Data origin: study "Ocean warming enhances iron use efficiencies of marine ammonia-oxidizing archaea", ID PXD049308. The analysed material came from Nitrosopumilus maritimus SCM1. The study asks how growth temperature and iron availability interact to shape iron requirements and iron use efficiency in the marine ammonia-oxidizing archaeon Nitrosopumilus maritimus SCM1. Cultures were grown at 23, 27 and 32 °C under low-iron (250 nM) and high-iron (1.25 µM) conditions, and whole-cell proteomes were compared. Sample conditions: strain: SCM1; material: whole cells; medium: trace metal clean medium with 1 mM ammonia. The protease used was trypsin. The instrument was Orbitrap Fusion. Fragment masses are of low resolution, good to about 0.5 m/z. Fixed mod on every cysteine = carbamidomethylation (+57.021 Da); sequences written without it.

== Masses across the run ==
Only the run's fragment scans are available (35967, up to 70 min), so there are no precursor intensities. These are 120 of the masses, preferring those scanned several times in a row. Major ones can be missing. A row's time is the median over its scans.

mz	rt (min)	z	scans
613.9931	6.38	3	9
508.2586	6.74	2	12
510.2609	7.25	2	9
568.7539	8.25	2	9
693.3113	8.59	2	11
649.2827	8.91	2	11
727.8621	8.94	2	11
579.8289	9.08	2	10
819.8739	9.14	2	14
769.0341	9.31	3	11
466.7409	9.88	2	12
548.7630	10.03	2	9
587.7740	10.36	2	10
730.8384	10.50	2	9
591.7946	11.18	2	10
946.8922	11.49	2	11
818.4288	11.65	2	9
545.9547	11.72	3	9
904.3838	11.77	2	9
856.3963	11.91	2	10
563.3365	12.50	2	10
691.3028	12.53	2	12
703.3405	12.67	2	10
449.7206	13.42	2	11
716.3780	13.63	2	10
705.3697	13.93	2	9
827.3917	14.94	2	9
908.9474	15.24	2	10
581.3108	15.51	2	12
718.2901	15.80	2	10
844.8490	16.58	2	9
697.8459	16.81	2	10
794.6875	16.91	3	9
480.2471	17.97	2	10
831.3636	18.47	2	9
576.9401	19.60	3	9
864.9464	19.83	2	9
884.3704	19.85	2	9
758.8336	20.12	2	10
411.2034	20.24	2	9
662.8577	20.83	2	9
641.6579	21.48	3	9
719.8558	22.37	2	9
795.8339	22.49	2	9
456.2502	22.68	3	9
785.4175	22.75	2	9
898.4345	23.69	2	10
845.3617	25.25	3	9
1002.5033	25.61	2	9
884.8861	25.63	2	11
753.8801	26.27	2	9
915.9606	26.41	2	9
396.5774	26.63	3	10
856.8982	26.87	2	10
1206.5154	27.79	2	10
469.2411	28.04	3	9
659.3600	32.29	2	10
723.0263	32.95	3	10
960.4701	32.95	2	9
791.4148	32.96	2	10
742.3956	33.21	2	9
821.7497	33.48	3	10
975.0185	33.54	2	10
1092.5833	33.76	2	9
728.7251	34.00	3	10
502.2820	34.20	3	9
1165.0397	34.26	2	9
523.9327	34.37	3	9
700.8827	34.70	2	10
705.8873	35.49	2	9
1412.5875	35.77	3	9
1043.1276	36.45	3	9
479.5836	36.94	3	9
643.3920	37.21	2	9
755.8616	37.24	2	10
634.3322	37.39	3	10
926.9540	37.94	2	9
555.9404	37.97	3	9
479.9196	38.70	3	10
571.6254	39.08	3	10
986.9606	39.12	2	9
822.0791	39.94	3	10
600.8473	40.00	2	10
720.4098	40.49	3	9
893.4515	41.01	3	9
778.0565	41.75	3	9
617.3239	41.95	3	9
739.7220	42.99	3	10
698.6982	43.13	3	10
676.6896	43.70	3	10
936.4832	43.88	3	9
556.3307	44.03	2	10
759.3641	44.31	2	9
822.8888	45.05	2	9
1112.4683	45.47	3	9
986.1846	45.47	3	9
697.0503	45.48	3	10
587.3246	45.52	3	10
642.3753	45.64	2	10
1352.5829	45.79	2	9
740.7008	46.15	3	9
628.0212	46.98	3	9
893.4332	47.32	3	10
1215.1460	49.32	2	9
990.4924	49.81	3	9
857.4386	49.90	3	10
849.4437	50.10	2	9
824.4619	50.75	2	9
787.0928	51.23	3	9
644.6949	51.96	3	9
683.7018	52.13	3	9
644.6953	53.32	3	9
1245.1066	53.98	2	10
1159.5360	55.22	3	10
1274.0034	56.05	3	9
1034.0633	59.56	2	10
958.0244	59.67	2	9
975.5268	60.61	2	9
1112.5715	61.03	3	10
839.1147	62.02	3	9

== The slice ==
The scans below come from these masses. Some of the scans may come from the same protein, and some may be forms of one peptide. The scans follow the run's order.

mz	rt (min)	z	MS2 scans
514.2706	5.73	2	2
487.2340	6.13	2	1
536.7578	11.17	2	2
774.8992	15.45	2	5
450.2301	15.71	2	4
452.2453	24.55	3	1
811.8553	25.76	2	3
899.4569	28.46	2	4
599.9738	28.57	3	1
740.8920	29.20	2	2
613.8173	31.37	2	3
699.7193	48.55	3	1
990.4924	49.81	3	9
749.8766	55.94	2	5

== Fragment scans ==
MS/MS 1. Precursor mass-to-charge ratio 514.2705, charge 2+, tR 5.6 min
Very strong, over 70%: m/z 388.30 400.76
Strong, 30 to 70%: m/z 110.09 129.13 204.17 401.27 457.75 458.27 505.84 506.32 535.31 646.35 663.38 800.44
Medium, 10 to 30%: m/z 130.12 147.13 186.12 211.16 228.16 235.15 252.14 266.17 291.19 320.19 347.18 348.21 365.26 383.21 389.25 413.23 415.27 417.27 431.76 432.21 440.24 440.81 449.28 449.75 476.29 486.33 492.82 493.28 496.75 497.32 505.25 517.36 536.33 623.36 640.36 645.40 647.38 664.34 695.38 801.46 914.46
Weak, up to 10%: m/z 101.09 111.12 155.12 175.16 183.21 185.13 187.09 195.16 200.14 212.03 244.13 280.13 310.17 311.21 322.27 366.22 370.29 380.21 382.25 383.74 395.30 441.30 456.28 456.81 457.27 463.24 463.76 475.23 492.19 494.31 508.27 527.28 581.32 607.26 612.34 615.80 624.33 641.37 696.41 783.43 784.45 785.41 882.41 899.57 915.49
Fragment matches: 110.09: immonium H, 129.13: y1-H2O, 147.13: y1, 186.12: y2-H2O, 200.14: a2, 204.17: y2, 211.16: b2-NH3, 228.16: b2, 291.19: y3, 347.18: b3-H2O, 348.21: b3-NH3, 365.26: b3, 366.22: b3 13C, 388.30: y4, 389.25: y4 13C, 400.76: y7 2+, 457.75: y8 2+, 475.23: b4-H2O, 476.29: b4-NH3, 493.28: b4, 494.31: b4 13C, 505.25: p-H2O 2+, 535.31: y5, 536.33: y5 13C, 612.34: a5, 623.36: b5-NH3, 624.33: b5-NH3 13C, 640.36: b5, 641.37: b5 13C, 645.40: y6-H2O, 646.35: y6-NH3, 647.38: y6-NH3 13C, 663.38: y6, 664.34: y6 13C, 783.43: y7-NH3, 800.44: y7, 801.46: y7 13C, 914.46: y8, 915.49: y8 13C
Candidates: {"INHQFPSGK": 0.99}

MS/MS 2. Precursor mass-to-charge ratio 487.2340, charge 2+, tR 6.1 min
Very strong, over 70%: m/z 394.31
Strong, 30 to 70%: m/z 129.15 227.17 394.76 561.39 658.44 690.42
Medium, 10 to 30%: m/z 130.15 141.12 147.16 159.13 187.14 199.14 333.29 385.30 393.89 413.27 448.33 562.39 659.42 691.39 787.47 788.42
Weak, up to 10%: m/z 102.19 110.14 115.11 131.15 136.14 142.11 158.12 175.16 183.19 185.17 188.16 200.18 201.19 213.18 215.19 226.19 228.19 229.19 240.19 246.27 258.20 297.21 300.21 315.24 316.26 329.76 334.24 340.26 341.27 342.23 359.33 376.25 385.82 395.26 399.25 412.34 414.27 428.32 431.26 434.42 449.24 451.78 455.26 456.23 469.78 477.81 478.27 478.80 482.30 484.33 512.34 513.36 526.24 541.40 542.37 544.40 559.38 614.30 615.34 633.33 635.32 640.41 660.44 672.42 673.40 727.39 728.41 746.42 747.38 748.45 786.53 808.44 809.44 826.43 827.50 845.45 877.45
Fragment matches: 159.13: a2, 175.16: y1, 187.14: b2, 333.29: y3, 385.30: a4 or y7-H2O 2+, 394.31: y7 2+, 413.27: b4, 414.27: b4 13C, 448.33: y4, 449.24: y4 13C, 561.39: y5, 562.39: y5 13C, 672.42: y6-H2O, 690.42: y6, 691.39: y6 13C, 787.47: y7, 788.42: y7 13C
Candidates: {"ADPEIDGTR": 0.99}

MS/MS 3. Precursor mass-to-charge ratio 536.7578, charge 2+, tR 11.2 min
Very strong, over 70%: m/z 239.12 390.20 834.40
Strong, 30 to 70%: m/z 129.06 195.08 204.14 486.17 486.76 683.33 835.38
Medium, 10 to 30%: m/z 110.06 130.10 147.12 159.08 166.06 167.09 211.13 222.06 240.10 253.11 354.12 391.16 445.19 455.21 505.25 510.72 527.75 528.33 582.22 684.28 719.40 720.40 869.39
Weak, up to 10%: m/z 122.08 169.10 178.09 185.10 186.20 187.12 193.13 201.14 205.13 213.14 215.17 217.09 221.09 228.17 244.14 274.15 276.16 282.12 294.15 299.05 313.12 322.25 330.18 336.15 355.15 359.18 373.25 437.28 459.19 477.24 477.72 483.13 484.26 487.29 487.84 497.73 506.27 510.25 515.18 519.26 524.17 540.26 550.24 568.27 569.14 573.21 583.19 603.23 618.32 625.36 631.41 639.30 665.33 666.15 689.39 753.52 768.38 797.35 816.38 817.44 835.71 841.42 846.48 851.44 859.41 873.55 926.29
Fragment matches: 110.06: immonium H, 129.06: y1-H2O, 147.12: y1, 159.08: immonium W, 186.20: y2-H2O, 204.14: y2, 211.13: a2, 221.09: b2-H2O, 239.12: b2, 253.11: y4 2+, 336.15: b3-H2O, 354.12: b3, 355.15: b3 13C, 390.20: y3, 391.16: y3 13C, 437.28: b4-H2O, 455.21: b4, 486.17: y8 2+, 505.25: y4, 527.75: p-H2O 2+, 540.26: a5, 550.24: b5-H2O, 568.27: b5, 618.32: y5, 665.33: b6-H2O, 666.15: b6-H2O 13C, 683.33: b6, 684.28: b6 13C, 719.40: y6, 816.38: y7-H2O, 834.40: y7, 835.38: y7 13C, 841.42: a7, 851.44: b7-H2O, 869.39: b7
Candidates: {"THDTIDWGK": 0.99}

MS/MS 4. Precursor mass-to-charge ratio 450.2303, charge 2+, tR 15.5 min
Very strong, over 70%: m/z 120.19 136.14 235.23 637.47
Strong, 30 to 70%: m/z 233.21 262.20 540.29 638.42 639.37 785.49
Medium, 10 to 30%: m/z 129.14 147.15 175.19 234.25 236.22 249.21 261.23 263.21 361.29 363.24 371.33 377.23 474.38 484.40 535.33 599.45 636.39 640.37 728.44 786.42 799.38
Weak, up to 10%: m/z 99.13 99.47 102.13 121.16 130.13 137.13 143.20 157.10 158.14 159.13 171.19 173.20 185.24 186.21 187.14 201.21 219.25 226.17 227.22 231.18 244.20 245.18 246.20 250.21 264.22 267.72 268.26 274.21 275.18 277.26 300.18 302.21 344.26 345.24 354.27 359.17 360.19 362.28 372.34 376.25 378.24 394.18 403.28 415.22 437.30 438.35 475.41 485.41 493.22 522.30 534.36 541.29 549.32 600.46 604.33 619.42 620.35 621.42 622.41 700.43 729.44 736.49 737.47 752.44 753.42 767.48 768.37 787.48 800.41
Fragment matches: 129.14: y1-H2O, 136.14: immonium Y, 147.15: y1, 233.21: a2, 245.18: y2-NH3, 261.23: b2, 262.20: y2, 359.17: y3-H2O, 377.23: y3, 378.24: y3 13C, 522.30: y4-H2O, 540.29: y4, 541.29: y4 13C, 639.37: y5, 640.37: y5 13C, 752.44: y6
Candidates: {"FIVYDDK": 0.98}

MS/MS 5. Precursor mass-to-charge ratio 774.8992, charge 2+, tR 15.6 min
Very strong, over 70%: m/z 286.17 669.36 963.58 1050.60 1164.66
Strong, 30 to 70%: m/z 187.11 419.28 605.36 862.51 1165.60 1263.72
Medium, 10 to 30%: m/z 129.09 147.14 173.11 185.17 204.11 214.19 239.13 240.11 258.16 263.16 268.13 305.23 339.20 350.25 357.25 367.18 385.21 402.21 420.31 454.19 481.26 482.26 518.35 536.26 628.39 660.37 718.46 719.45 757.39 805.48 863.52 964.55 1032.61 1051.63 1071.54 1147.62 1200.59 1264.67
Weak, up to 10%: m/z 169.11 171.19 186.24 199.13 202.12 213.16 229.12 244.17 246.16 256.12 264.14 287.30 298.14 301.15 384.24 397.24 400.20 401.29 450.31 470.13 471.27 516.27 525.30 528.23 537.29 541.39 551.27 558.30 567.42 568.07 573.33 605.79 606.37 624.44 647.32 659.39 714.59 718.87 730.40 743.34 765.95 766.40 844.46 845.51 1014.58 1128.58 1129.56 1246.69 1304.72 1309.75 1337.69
Fragment matches: 129.09: y1-H2O, 147.14: y1, 169.11: b2-H2O, 187.11: b2, 204.11: y2, 258.16: a3, 268.13: b3-H2O, 286.17: b3, 305.23: y3, 357.25: a4, 367.18: b4-H2O, 385.21: b4, 401.29: y4-H2O, 402.21: y4-NH3, 419.28: y4, 420.31: y4 13C, 471.27: a5, 481.26: b5-H2O, 518.35: y5, 558.30: a6, 605.36: y6, 659.39: a7, 669.36: b7-H2O, 718.46: y7, 765.95: p-H2O 2+, 805.48: y8, 844.46: y9-H2O, 845.51: y9-NH3, 862.51: y9, 863.52: y9 13C, 963.58: y10, 964.55: y10 13C, 1014.58: b11-NH3, 1032.61: y11-H2O, 1050.60: y11, 1051.63: y11 13C, 1147.62: y12-NH3, 1164.66: y12, 1165.60: y12 13C, 1246.69: y13-NH3, 1263.72: y13, 1264.67: y13 13C
Candidates: {"EGVVNSTGSLSVNTGK": 0.99}

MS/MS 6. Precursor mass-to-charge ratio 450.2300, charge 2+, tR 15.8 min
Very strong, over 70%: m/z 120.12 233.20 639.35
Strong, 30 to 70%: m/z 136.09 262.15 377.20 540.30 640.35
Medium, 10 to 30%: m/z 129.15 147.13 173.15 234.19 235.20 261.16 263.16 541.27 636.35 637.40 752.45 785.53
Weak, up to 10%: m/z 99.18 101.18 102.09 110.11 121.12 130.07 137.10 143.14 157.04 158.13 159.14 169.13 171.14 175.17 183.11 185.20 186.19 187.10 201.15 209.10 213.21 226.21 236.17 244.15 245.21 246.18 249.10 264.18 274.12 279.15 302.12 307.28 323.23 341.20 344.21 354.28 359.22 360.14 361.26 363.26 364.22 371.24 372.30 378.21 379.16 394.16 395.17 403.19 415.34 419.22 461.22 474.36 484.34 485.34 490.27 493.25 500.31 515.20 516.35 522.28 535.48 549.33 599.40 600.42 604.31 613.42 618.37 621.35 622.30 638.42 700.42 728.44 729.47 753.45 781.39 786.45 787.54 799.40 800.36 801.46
The same precursor as scan 4 and at about the same time. Shared peaks include scan 4's b2, y1, y2, y3, y4, y5 and y6.
Fragment matches: 129.15: y1-H2O, 136.09: immonium Y, 147.13: y1, 233.20: a2, 245.21: y2-NH3, 261.16: b2, 262.15: y2, 359.22: y3-H2O, 377.20: y3, 378.21: y3 13C, 522.28: y4-H2O, 540.30: y4, 541.27: y4 13C, 639.35: y5, 640.35: y5 13C, 752.45: y6
Candidates: {"FIVYDDK": 0.99}

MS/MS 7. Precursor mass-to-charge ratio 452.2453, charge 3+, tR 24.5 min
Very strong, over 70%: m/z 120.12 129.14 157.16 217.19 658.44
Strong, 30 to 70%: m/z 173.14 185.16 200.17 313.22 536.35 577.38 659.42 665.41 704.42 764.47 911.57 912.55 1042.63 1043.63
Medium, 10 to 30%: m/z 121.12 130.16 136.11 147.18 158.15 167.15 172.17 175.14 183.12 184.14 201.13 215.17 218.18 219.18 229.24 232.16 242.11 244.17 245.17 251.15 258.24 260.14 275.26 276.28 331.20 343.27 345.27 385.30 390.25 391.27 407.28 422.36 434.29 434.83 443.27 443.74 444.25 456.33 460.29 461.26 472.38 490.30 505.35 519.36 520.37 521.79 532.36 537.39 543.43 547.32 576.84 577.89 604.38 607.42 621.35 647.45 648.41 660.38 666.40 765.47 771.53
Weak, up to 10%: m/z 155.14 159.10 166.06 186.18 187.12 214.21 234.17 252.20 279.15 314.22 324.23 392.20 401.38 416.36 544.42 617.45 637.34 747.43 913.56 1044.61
Fragment matches: 120.12: immonium F, 129.14: y1-H2O, 147.18: y1, 157.16: a2, 167.15: b2-H2O, 185.16: b2, 258.24: y2-NH3, 275.26: y2, 313.22: b3, 422.36: y3, 456.33: y7 2+, 519.36: y4-NH3, 521.79: y8 2+, 536.35: y4, 621.35: y10 2+, 665.41: y5, 666.40: y5 13C, 764.47: y6, 765.47: y6 13C, 911.57: y7, 912.55: y7 13C, 1042.63: y8, 1043.63: y8 13C
Candidates: {"LAQMFVENFKK": 0.99}

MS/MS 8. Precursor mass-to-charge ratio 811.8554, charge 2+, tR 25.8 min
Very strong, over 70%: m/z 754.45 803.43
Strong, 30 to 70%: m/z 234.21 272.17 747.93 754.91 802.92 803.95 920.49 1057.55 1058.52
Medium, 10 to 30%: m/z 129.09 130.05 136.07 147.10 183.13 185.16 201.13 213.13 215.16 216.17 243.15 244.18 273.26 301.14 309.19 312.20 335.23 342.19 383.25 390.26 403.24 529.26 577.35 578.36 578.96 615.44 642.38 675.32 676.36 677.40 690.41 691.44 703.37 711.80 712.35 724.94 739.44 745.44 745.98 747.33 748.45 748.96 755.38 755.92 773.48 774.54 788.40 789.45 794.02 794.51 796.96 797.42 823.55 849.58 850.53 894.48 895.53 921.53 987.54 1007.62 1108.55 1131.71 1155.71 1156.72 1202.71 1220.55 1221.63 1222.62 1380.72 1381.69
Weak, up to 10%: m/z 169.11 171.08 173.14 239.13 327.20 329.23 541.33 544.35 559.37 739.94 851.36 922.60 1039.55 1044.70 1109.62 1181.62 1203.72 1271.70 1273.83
Fragment matches: 136.07: immonium Y, 147.10: y1, 173.14: a2, 183.13: b2-H2O, 201.13: b2, 234.21: y2, 272.17: b3, 335.23: y3, 403.24: b4, 529.26: y9 2+, 642.38: y6, 675.32: a6, 703.37: b6, 773.48: y7, 774.54: y7 13C, 802.92: p-H2O 2+, 920.49: y8, 921.53: y8 13C, 1039.55: y9-H2O, 1057.55: y9, 1058.52: y9 13C, 1220.55: y10
Candidates: {"EAAMYHFMSGYTSK": 0.99}

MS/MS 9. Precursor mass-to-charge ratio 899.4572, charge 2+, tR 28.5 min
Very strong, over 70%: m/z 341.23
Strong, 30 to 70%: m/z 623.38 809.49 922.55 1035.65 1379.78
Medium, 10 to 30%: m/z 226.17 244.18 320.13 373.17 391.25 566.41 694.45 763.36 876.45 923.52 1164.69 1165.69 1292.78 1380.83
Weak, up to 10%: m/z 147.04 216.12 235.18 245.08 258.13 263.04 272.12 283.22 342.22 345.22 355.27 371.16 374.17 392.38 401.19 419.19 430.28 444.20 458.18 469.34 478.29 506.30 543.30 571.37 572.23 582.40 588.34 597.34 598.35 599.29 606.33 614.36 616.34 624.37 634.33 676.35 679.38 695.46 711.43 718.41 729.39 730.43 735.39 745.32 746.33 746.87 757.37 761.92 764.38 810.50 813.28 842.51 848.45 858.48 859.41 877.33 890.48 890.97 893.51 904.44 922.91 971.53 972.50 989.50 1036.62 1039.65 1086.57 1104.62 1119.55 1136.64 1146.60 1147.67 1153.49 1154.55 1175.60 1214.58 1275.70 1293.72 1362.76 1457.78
Fragment matches: 147.04: y1, 226.17: y2-H2O, 235.18: a2, 244.18: y2, 263.04: b2, 320.13: b3, 341.23: y3, 391.25: a4, 401.19: b4-H2O, 419.19: b4, 469.34: y4, 478.29: a5, 506.30: b5, 566.41: y5, 616.34: b6-H2O, 623.38: y6, 624.37: y6 13C, 634.33: b6, 694.45: y7, 695.46: y7 13C, 735.39: a7, 745.32: b7-H2O, 746.33: b7-NH3, 763.36: b7, 764.38: b7 13C, 809.49: y8, 810.50: y8 13C, 848.45: a8, 858.48: b8-H2O, 876.45: b8, 877.33: b8 13C, 904.44: y9-H2O, 922.55: y9, 971.53: b9-H2O, 972.50: b9-NH3, 989.50: b9, 1035.65: y10, 1036.62: y10 13C, 1086.57: b10-H2O, 1104.62: b10, 1146.60: y11-H2O, 1164.69: y11, 1165.69: y11 13C, 1175.60: b11, 1214.58: b12-H2O, 1275.70: y12-NH3, 1292.78: y12, 1293.72: y12 13C, 1362.76: y13-NH3, 1379.78: y13, 1380.83: y13 13C, 1457.78: b14
Candidates: {"FDGVSQEIIDAGPKPPQ": 0.99}

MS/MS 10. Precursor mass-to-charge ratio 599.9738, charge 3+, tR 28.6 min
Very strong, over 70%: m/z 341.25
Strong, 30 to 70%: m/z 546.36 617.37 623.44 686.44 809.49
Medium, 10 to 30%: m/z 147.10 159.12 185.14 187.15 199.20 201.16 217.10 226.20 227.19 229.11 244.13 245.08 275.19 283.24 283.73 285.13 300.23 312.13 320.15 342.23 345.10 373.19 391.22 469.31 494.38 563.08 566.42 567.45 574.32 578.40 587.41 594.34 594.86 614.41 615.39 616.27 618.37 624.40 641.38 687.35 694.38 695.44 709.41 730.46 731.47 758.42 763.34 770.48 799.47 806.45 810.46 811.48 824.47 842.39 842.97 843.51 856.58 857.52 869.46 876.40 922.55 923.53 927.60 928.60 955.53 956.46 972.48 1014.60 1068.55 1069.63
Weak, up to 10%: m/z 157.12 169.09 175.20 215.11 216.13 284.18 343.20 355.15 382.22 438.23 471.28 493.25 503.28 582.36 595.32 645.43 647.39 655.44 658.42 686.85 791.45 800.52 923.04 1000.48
Same neutral mass as scan 9, at another charge and at about the same time. The peaks in common include scan 9's y2, y3, y4, y5, y6, y7, y8 and y9.
Fragment matches: 147.10: y1, 226.20: y2-H2O, 244.13: y2, 320.15: b3, 341.25: y3, 469.31: y4, 566.42: y5, 567.45: y5 13C, 616.27: b6-H2O, 623.44: y6, 624.40: y6 13C, 694.38: y7, 763.34: b7, 809.49: y8, 810.46: y8 13C, 876.40: b8, 922.55: y9
Candidates: {"FDGVSQEIIDAGPKPPQ": 0.99}

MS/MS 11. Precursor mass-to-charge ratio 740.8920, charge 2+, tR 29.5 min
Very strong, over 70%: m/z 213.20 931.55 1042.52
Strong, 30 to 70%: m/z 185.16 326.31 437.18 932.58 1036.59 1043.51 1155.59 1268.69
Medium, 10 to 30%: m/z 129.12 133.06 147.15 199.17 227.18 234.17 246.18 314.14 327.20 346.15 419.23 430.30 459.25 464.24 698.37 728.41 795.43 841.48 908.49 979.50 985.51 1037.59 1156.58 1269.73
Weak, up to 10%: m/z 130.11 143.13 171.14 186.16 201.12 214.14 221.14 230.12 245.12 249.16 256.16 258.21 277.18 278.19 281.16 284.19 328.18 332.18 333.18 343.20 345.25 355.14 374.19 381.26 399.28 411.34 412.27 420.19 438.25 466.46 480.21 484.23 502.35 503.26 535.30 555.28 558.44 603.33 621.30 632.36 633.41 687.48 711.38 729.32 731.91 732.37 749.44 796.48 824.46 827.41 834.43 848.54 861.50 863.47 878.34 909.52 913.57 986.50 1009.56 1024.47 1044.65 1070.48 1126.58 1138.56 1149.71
Fragment matches: 129.12: y1-H2O, 147.15: y1, 185.16: a2, 213.20: b2, 278.19: y2, 326.31: b3, 411.34: a4, 464.24: y4, 535.30: y5, 698.37: y6, 731.91: p-H2O 2+, 827.41: y7, 985.51: y9, 986.50: y9 13C, 1024.47: y10-H2O, 1042.52: y10, 1043.51: y10 13C, 1138.56: y11-NH3, 1155.59: y11, 1156.58: y11 13C, 1268.69: y12, 1269.73: y12 13C
Candidates: {"IVLIGGTEYAGEMK": 0.99}

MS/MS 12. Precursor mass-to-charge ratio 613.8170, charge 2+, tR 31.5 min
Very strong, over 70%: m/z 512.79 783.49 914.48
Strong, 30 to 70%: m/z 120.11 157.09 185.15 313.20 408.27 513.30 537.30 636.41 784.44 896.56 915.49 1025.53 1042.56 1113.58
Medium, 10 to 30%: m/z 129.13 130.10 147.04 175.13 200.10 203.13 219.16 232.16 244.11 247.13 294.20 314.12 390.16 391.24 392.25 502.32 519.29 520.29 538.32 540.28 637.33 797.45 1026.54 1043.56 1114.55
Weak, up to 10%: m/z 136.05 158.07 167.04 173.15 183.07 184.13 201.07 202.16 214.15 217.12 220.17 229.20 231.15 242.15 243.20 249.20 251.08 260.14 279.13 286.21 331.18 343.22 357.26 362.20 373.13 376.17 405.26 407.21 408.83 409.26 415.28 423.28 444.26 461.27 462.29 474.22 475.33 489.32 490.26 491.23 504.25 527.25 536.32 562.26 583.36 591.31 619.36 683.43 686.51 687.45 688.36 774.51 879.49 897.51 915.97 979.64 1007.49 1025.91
Against scan 7, this peptide measures about 128.09 Da lighter. The peaks in common include that scan's b2, b3 and y1. Shifted by that mass: scan 7's y3 to 294.20 (y2 here), y4 to 408.27 (y3 here), y5 to 537.30 (y4 here), y6 to 636.41 (y5 here), y7 to 783.49 (y6 here).
Fragment matches: 120.11: immonium F, 129.13: y1-H2O, 130.10: y1-NH3, 147.04: y1, 157.09: a2, 185.15: b2, 294.20: y2, 313.20: b3, 390.16: y3-H2O, 392.25: y6 2+, 408.27: y3, 444.26: b4, 519.29: y4-H2O, 520.29: y4-NH3, 537.30: y4, 538.32: y4 13C, 591.31: b5, 619.36: y5-NH3, 636.41: y5, 637.33: y5 13C, 783.49: y6, 784.44: y6 13C, 914.48: y7, 915.49: y7 13C, 1025.53: y8-NH3, 1042.56: y8, 1043.56: y8 13C, 1113.58: y9, 1114.55: y9 13C
Candidates: {"LAQMFVENFK": 0.99}

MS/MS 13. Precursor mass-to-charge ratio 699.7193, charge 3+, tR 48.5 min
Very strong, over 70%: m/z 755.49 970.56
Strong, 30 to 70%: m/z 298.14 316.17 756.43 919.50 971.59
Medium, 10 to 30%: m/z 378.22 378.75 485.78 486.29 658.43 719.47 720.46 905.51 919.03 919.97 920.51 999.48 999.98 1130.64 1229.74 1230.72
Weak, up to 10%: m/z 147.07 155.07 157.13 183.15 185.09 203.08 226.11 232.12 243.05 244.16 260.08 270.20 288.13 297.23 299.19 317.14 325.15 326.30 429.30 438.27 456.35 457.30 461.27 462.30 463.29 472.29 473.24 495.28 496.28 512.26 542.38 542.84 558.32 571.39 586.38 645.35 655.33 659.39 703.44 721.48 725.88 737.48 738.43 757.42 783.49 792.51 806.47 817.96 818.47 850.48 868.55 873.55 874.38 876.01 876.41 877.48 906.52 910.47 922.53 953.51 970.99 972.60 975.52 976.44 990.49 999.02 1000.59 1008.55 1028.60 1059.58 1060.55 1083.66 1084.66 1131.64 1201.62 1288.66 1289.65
Fragment matches: 147.07: y1, 157.13: b2, 244.16: y2, 378.22: y8 2+, 472.29: y5, 571.39: y6, 645.35: b6, 658.43: y7, 659.39: y7 13C, 737.48: y8-H2O, 755.49: y8, 756.43: y8 13C, 792.51: b7, 868.55: y9, 905.51: b8, 906.52: b8 13C, 970.56: y19 2+, 999.48: y20 2+, 1059.58: b10, 1130.64: b11, 1131.64: b11 13C, 1229.74: b12, 1230.72: b12 13C
Candidates: {"VGYPLDFIPGAVIPSVGGNPK": 0.99}

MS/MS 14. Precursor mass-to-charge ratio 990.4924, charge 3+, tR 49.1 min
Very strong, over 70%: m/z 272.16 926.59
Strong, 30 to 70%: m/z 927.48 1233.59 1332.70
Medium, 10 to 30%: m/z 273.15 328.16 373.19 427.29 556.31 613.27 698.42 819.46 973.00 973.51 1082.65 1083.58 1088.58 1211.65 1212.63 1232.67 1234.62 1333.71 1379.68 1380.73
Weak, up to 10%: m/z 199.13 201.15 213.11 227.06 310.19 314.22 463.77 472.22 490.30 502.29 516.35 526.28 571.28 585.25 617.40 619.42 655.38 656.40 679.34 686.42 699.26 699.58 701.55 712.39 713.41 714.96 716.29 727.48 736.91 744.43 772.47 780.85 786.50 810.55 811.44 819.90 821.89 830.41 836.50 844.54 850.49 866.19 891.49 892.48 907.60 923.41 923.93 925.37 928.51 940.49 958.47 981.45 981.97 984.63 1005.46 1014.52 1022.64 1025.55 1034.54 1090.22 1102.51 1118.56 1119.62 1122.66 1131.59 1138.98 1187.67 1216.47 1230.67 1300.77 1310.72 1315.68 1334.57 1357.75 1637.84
Fragment matches: 272.16: y2, 463.77: y8 2+, 516.35: b4, 613.27: b5-H2O or y5, 617.40: b10 2+, 744.43: b6, 811.44: y7-H2O, 819.46: y15 2+, 830.41: b14 2+, 891.49: b7, 926.59: y8 or y17 2+, 973.00: b17 2+, 1005.46: b8, 1022.64: b18 2+, 1025.55: y9, 1082.65: y10, 1083.58: y10 13C, 1118.56: b9, 1119.62: b9 13C, 1211.65: y11, 1212.63: y11 13C, 1233.59: b10, 1234.62: b10 13C, 1310.72: y12, 1315.68: b11-NH3, 1332.70: b11, 1333.71: b11 13C, 1637.84: y15
Candidates: {"YTHNDLFNLDVPTEVEGVPSEILDPR": 0.99}

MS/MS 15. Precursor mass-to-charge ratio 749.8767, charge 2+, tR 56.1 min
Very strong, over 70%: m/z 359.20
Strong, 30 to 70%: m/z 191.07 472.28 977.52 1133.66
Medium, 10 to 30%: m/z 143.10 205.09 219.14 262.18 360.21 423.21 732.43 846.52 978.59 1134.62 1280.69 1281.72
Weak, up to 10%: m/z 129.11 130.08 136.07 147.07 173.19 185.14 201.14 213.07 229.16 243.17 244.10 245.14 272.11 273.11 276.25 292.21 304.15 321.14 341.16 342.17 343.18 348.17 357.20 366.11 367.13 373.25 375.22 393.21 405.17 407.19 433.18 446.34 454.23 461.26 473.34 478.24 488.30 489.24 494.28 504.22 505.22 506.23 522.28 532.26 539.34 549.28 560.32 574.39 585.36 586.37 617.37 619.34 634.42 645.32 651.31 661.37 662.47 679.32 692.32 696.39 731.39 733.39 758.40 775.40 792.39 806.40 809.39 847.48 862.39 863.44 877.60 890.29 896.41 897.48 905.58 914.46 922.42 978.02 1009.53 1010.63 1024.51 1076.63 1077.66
Fragment matches: 129.11: y1-H2O, 147.07: y1, 191.07: a2, 201.14: b2-H2O, 219.14: b2, 244.10: y2-H2O, 262.18: y2, 341.16: y3-H2O, 348.17: b3-H2O, 359.20: y3, 360.21: y3 13C, 366.11: b3, 405.17: b4-H2O, 423.21: b4, 472.28: y4, 473.34: y4 13C, 494.28: a5, 504.22: b5-H2O, 522.28: b5, 585.36: y5, 586.37: y5 13C, 732.43: y6, 733.39: y6 13C, 846.52: y7, 847.48: y7 13C, 896.41: b8-H2O, 897.48: b8-NH3, 914.46: b8, 977.52: y8, 1009.53: b9-H2O, 1010.63: b9-H2O 13C, 1076.63: y9, 1077.66: y9 13C, 1133.66: y10, 1134.62: y10 13C, 1280.69: y11, 1281.72: y11 13C
Candidates: {"SMFGVMNFLLPDK": 0.99}

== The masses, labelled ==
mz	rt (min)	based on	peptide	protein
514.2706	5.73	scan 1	INHQFPSGK	pckA
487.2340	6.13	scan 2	ADPEIDGTR	pckA
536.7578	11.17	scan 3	THDTIDWGK	pckA
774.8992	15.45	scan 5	EGVVNSTGSLSVNTGK	pckA
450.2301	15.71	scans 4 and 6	FIVYDDK	pckA
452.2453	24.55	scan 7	LAQMFVENFKK	pckA
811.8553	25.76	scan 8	EAAMYHFMSGYTSK	pckA
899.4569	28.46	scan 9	FDGVSQEIIDAGPKPPQ	pckA
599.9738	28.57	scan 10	FDGVSQEIIDAGPKPPQ	pckA
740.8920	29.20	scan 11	IVLIGGTEYAGEMK	pckA
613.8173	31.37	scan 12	LAQMFVENFK	pckA
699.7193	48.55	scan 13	VGYPLDFIPGAVIPSVGGNPK	pckA
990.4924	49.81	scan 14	YTHNDLFNLDVPTEVEGVPSEILDPR	pckA
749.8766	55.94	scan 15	SMFGVMNFLLPDK	pckA

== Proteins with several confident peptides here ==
- Scans 1, 2, 3, 4, 5, 6, 7, 8, 9, 10, 11, 12, 13, 14 and 15: 13 peptides of Phosphoenolpyruvate carboxykinase (ATP) (pckA, A9A589). These scans cover residues 10-25, 35-59, 135-143, 156-169, 171-183, 290-310, 332-345, 431-456 and 472-499 of its 499 residues.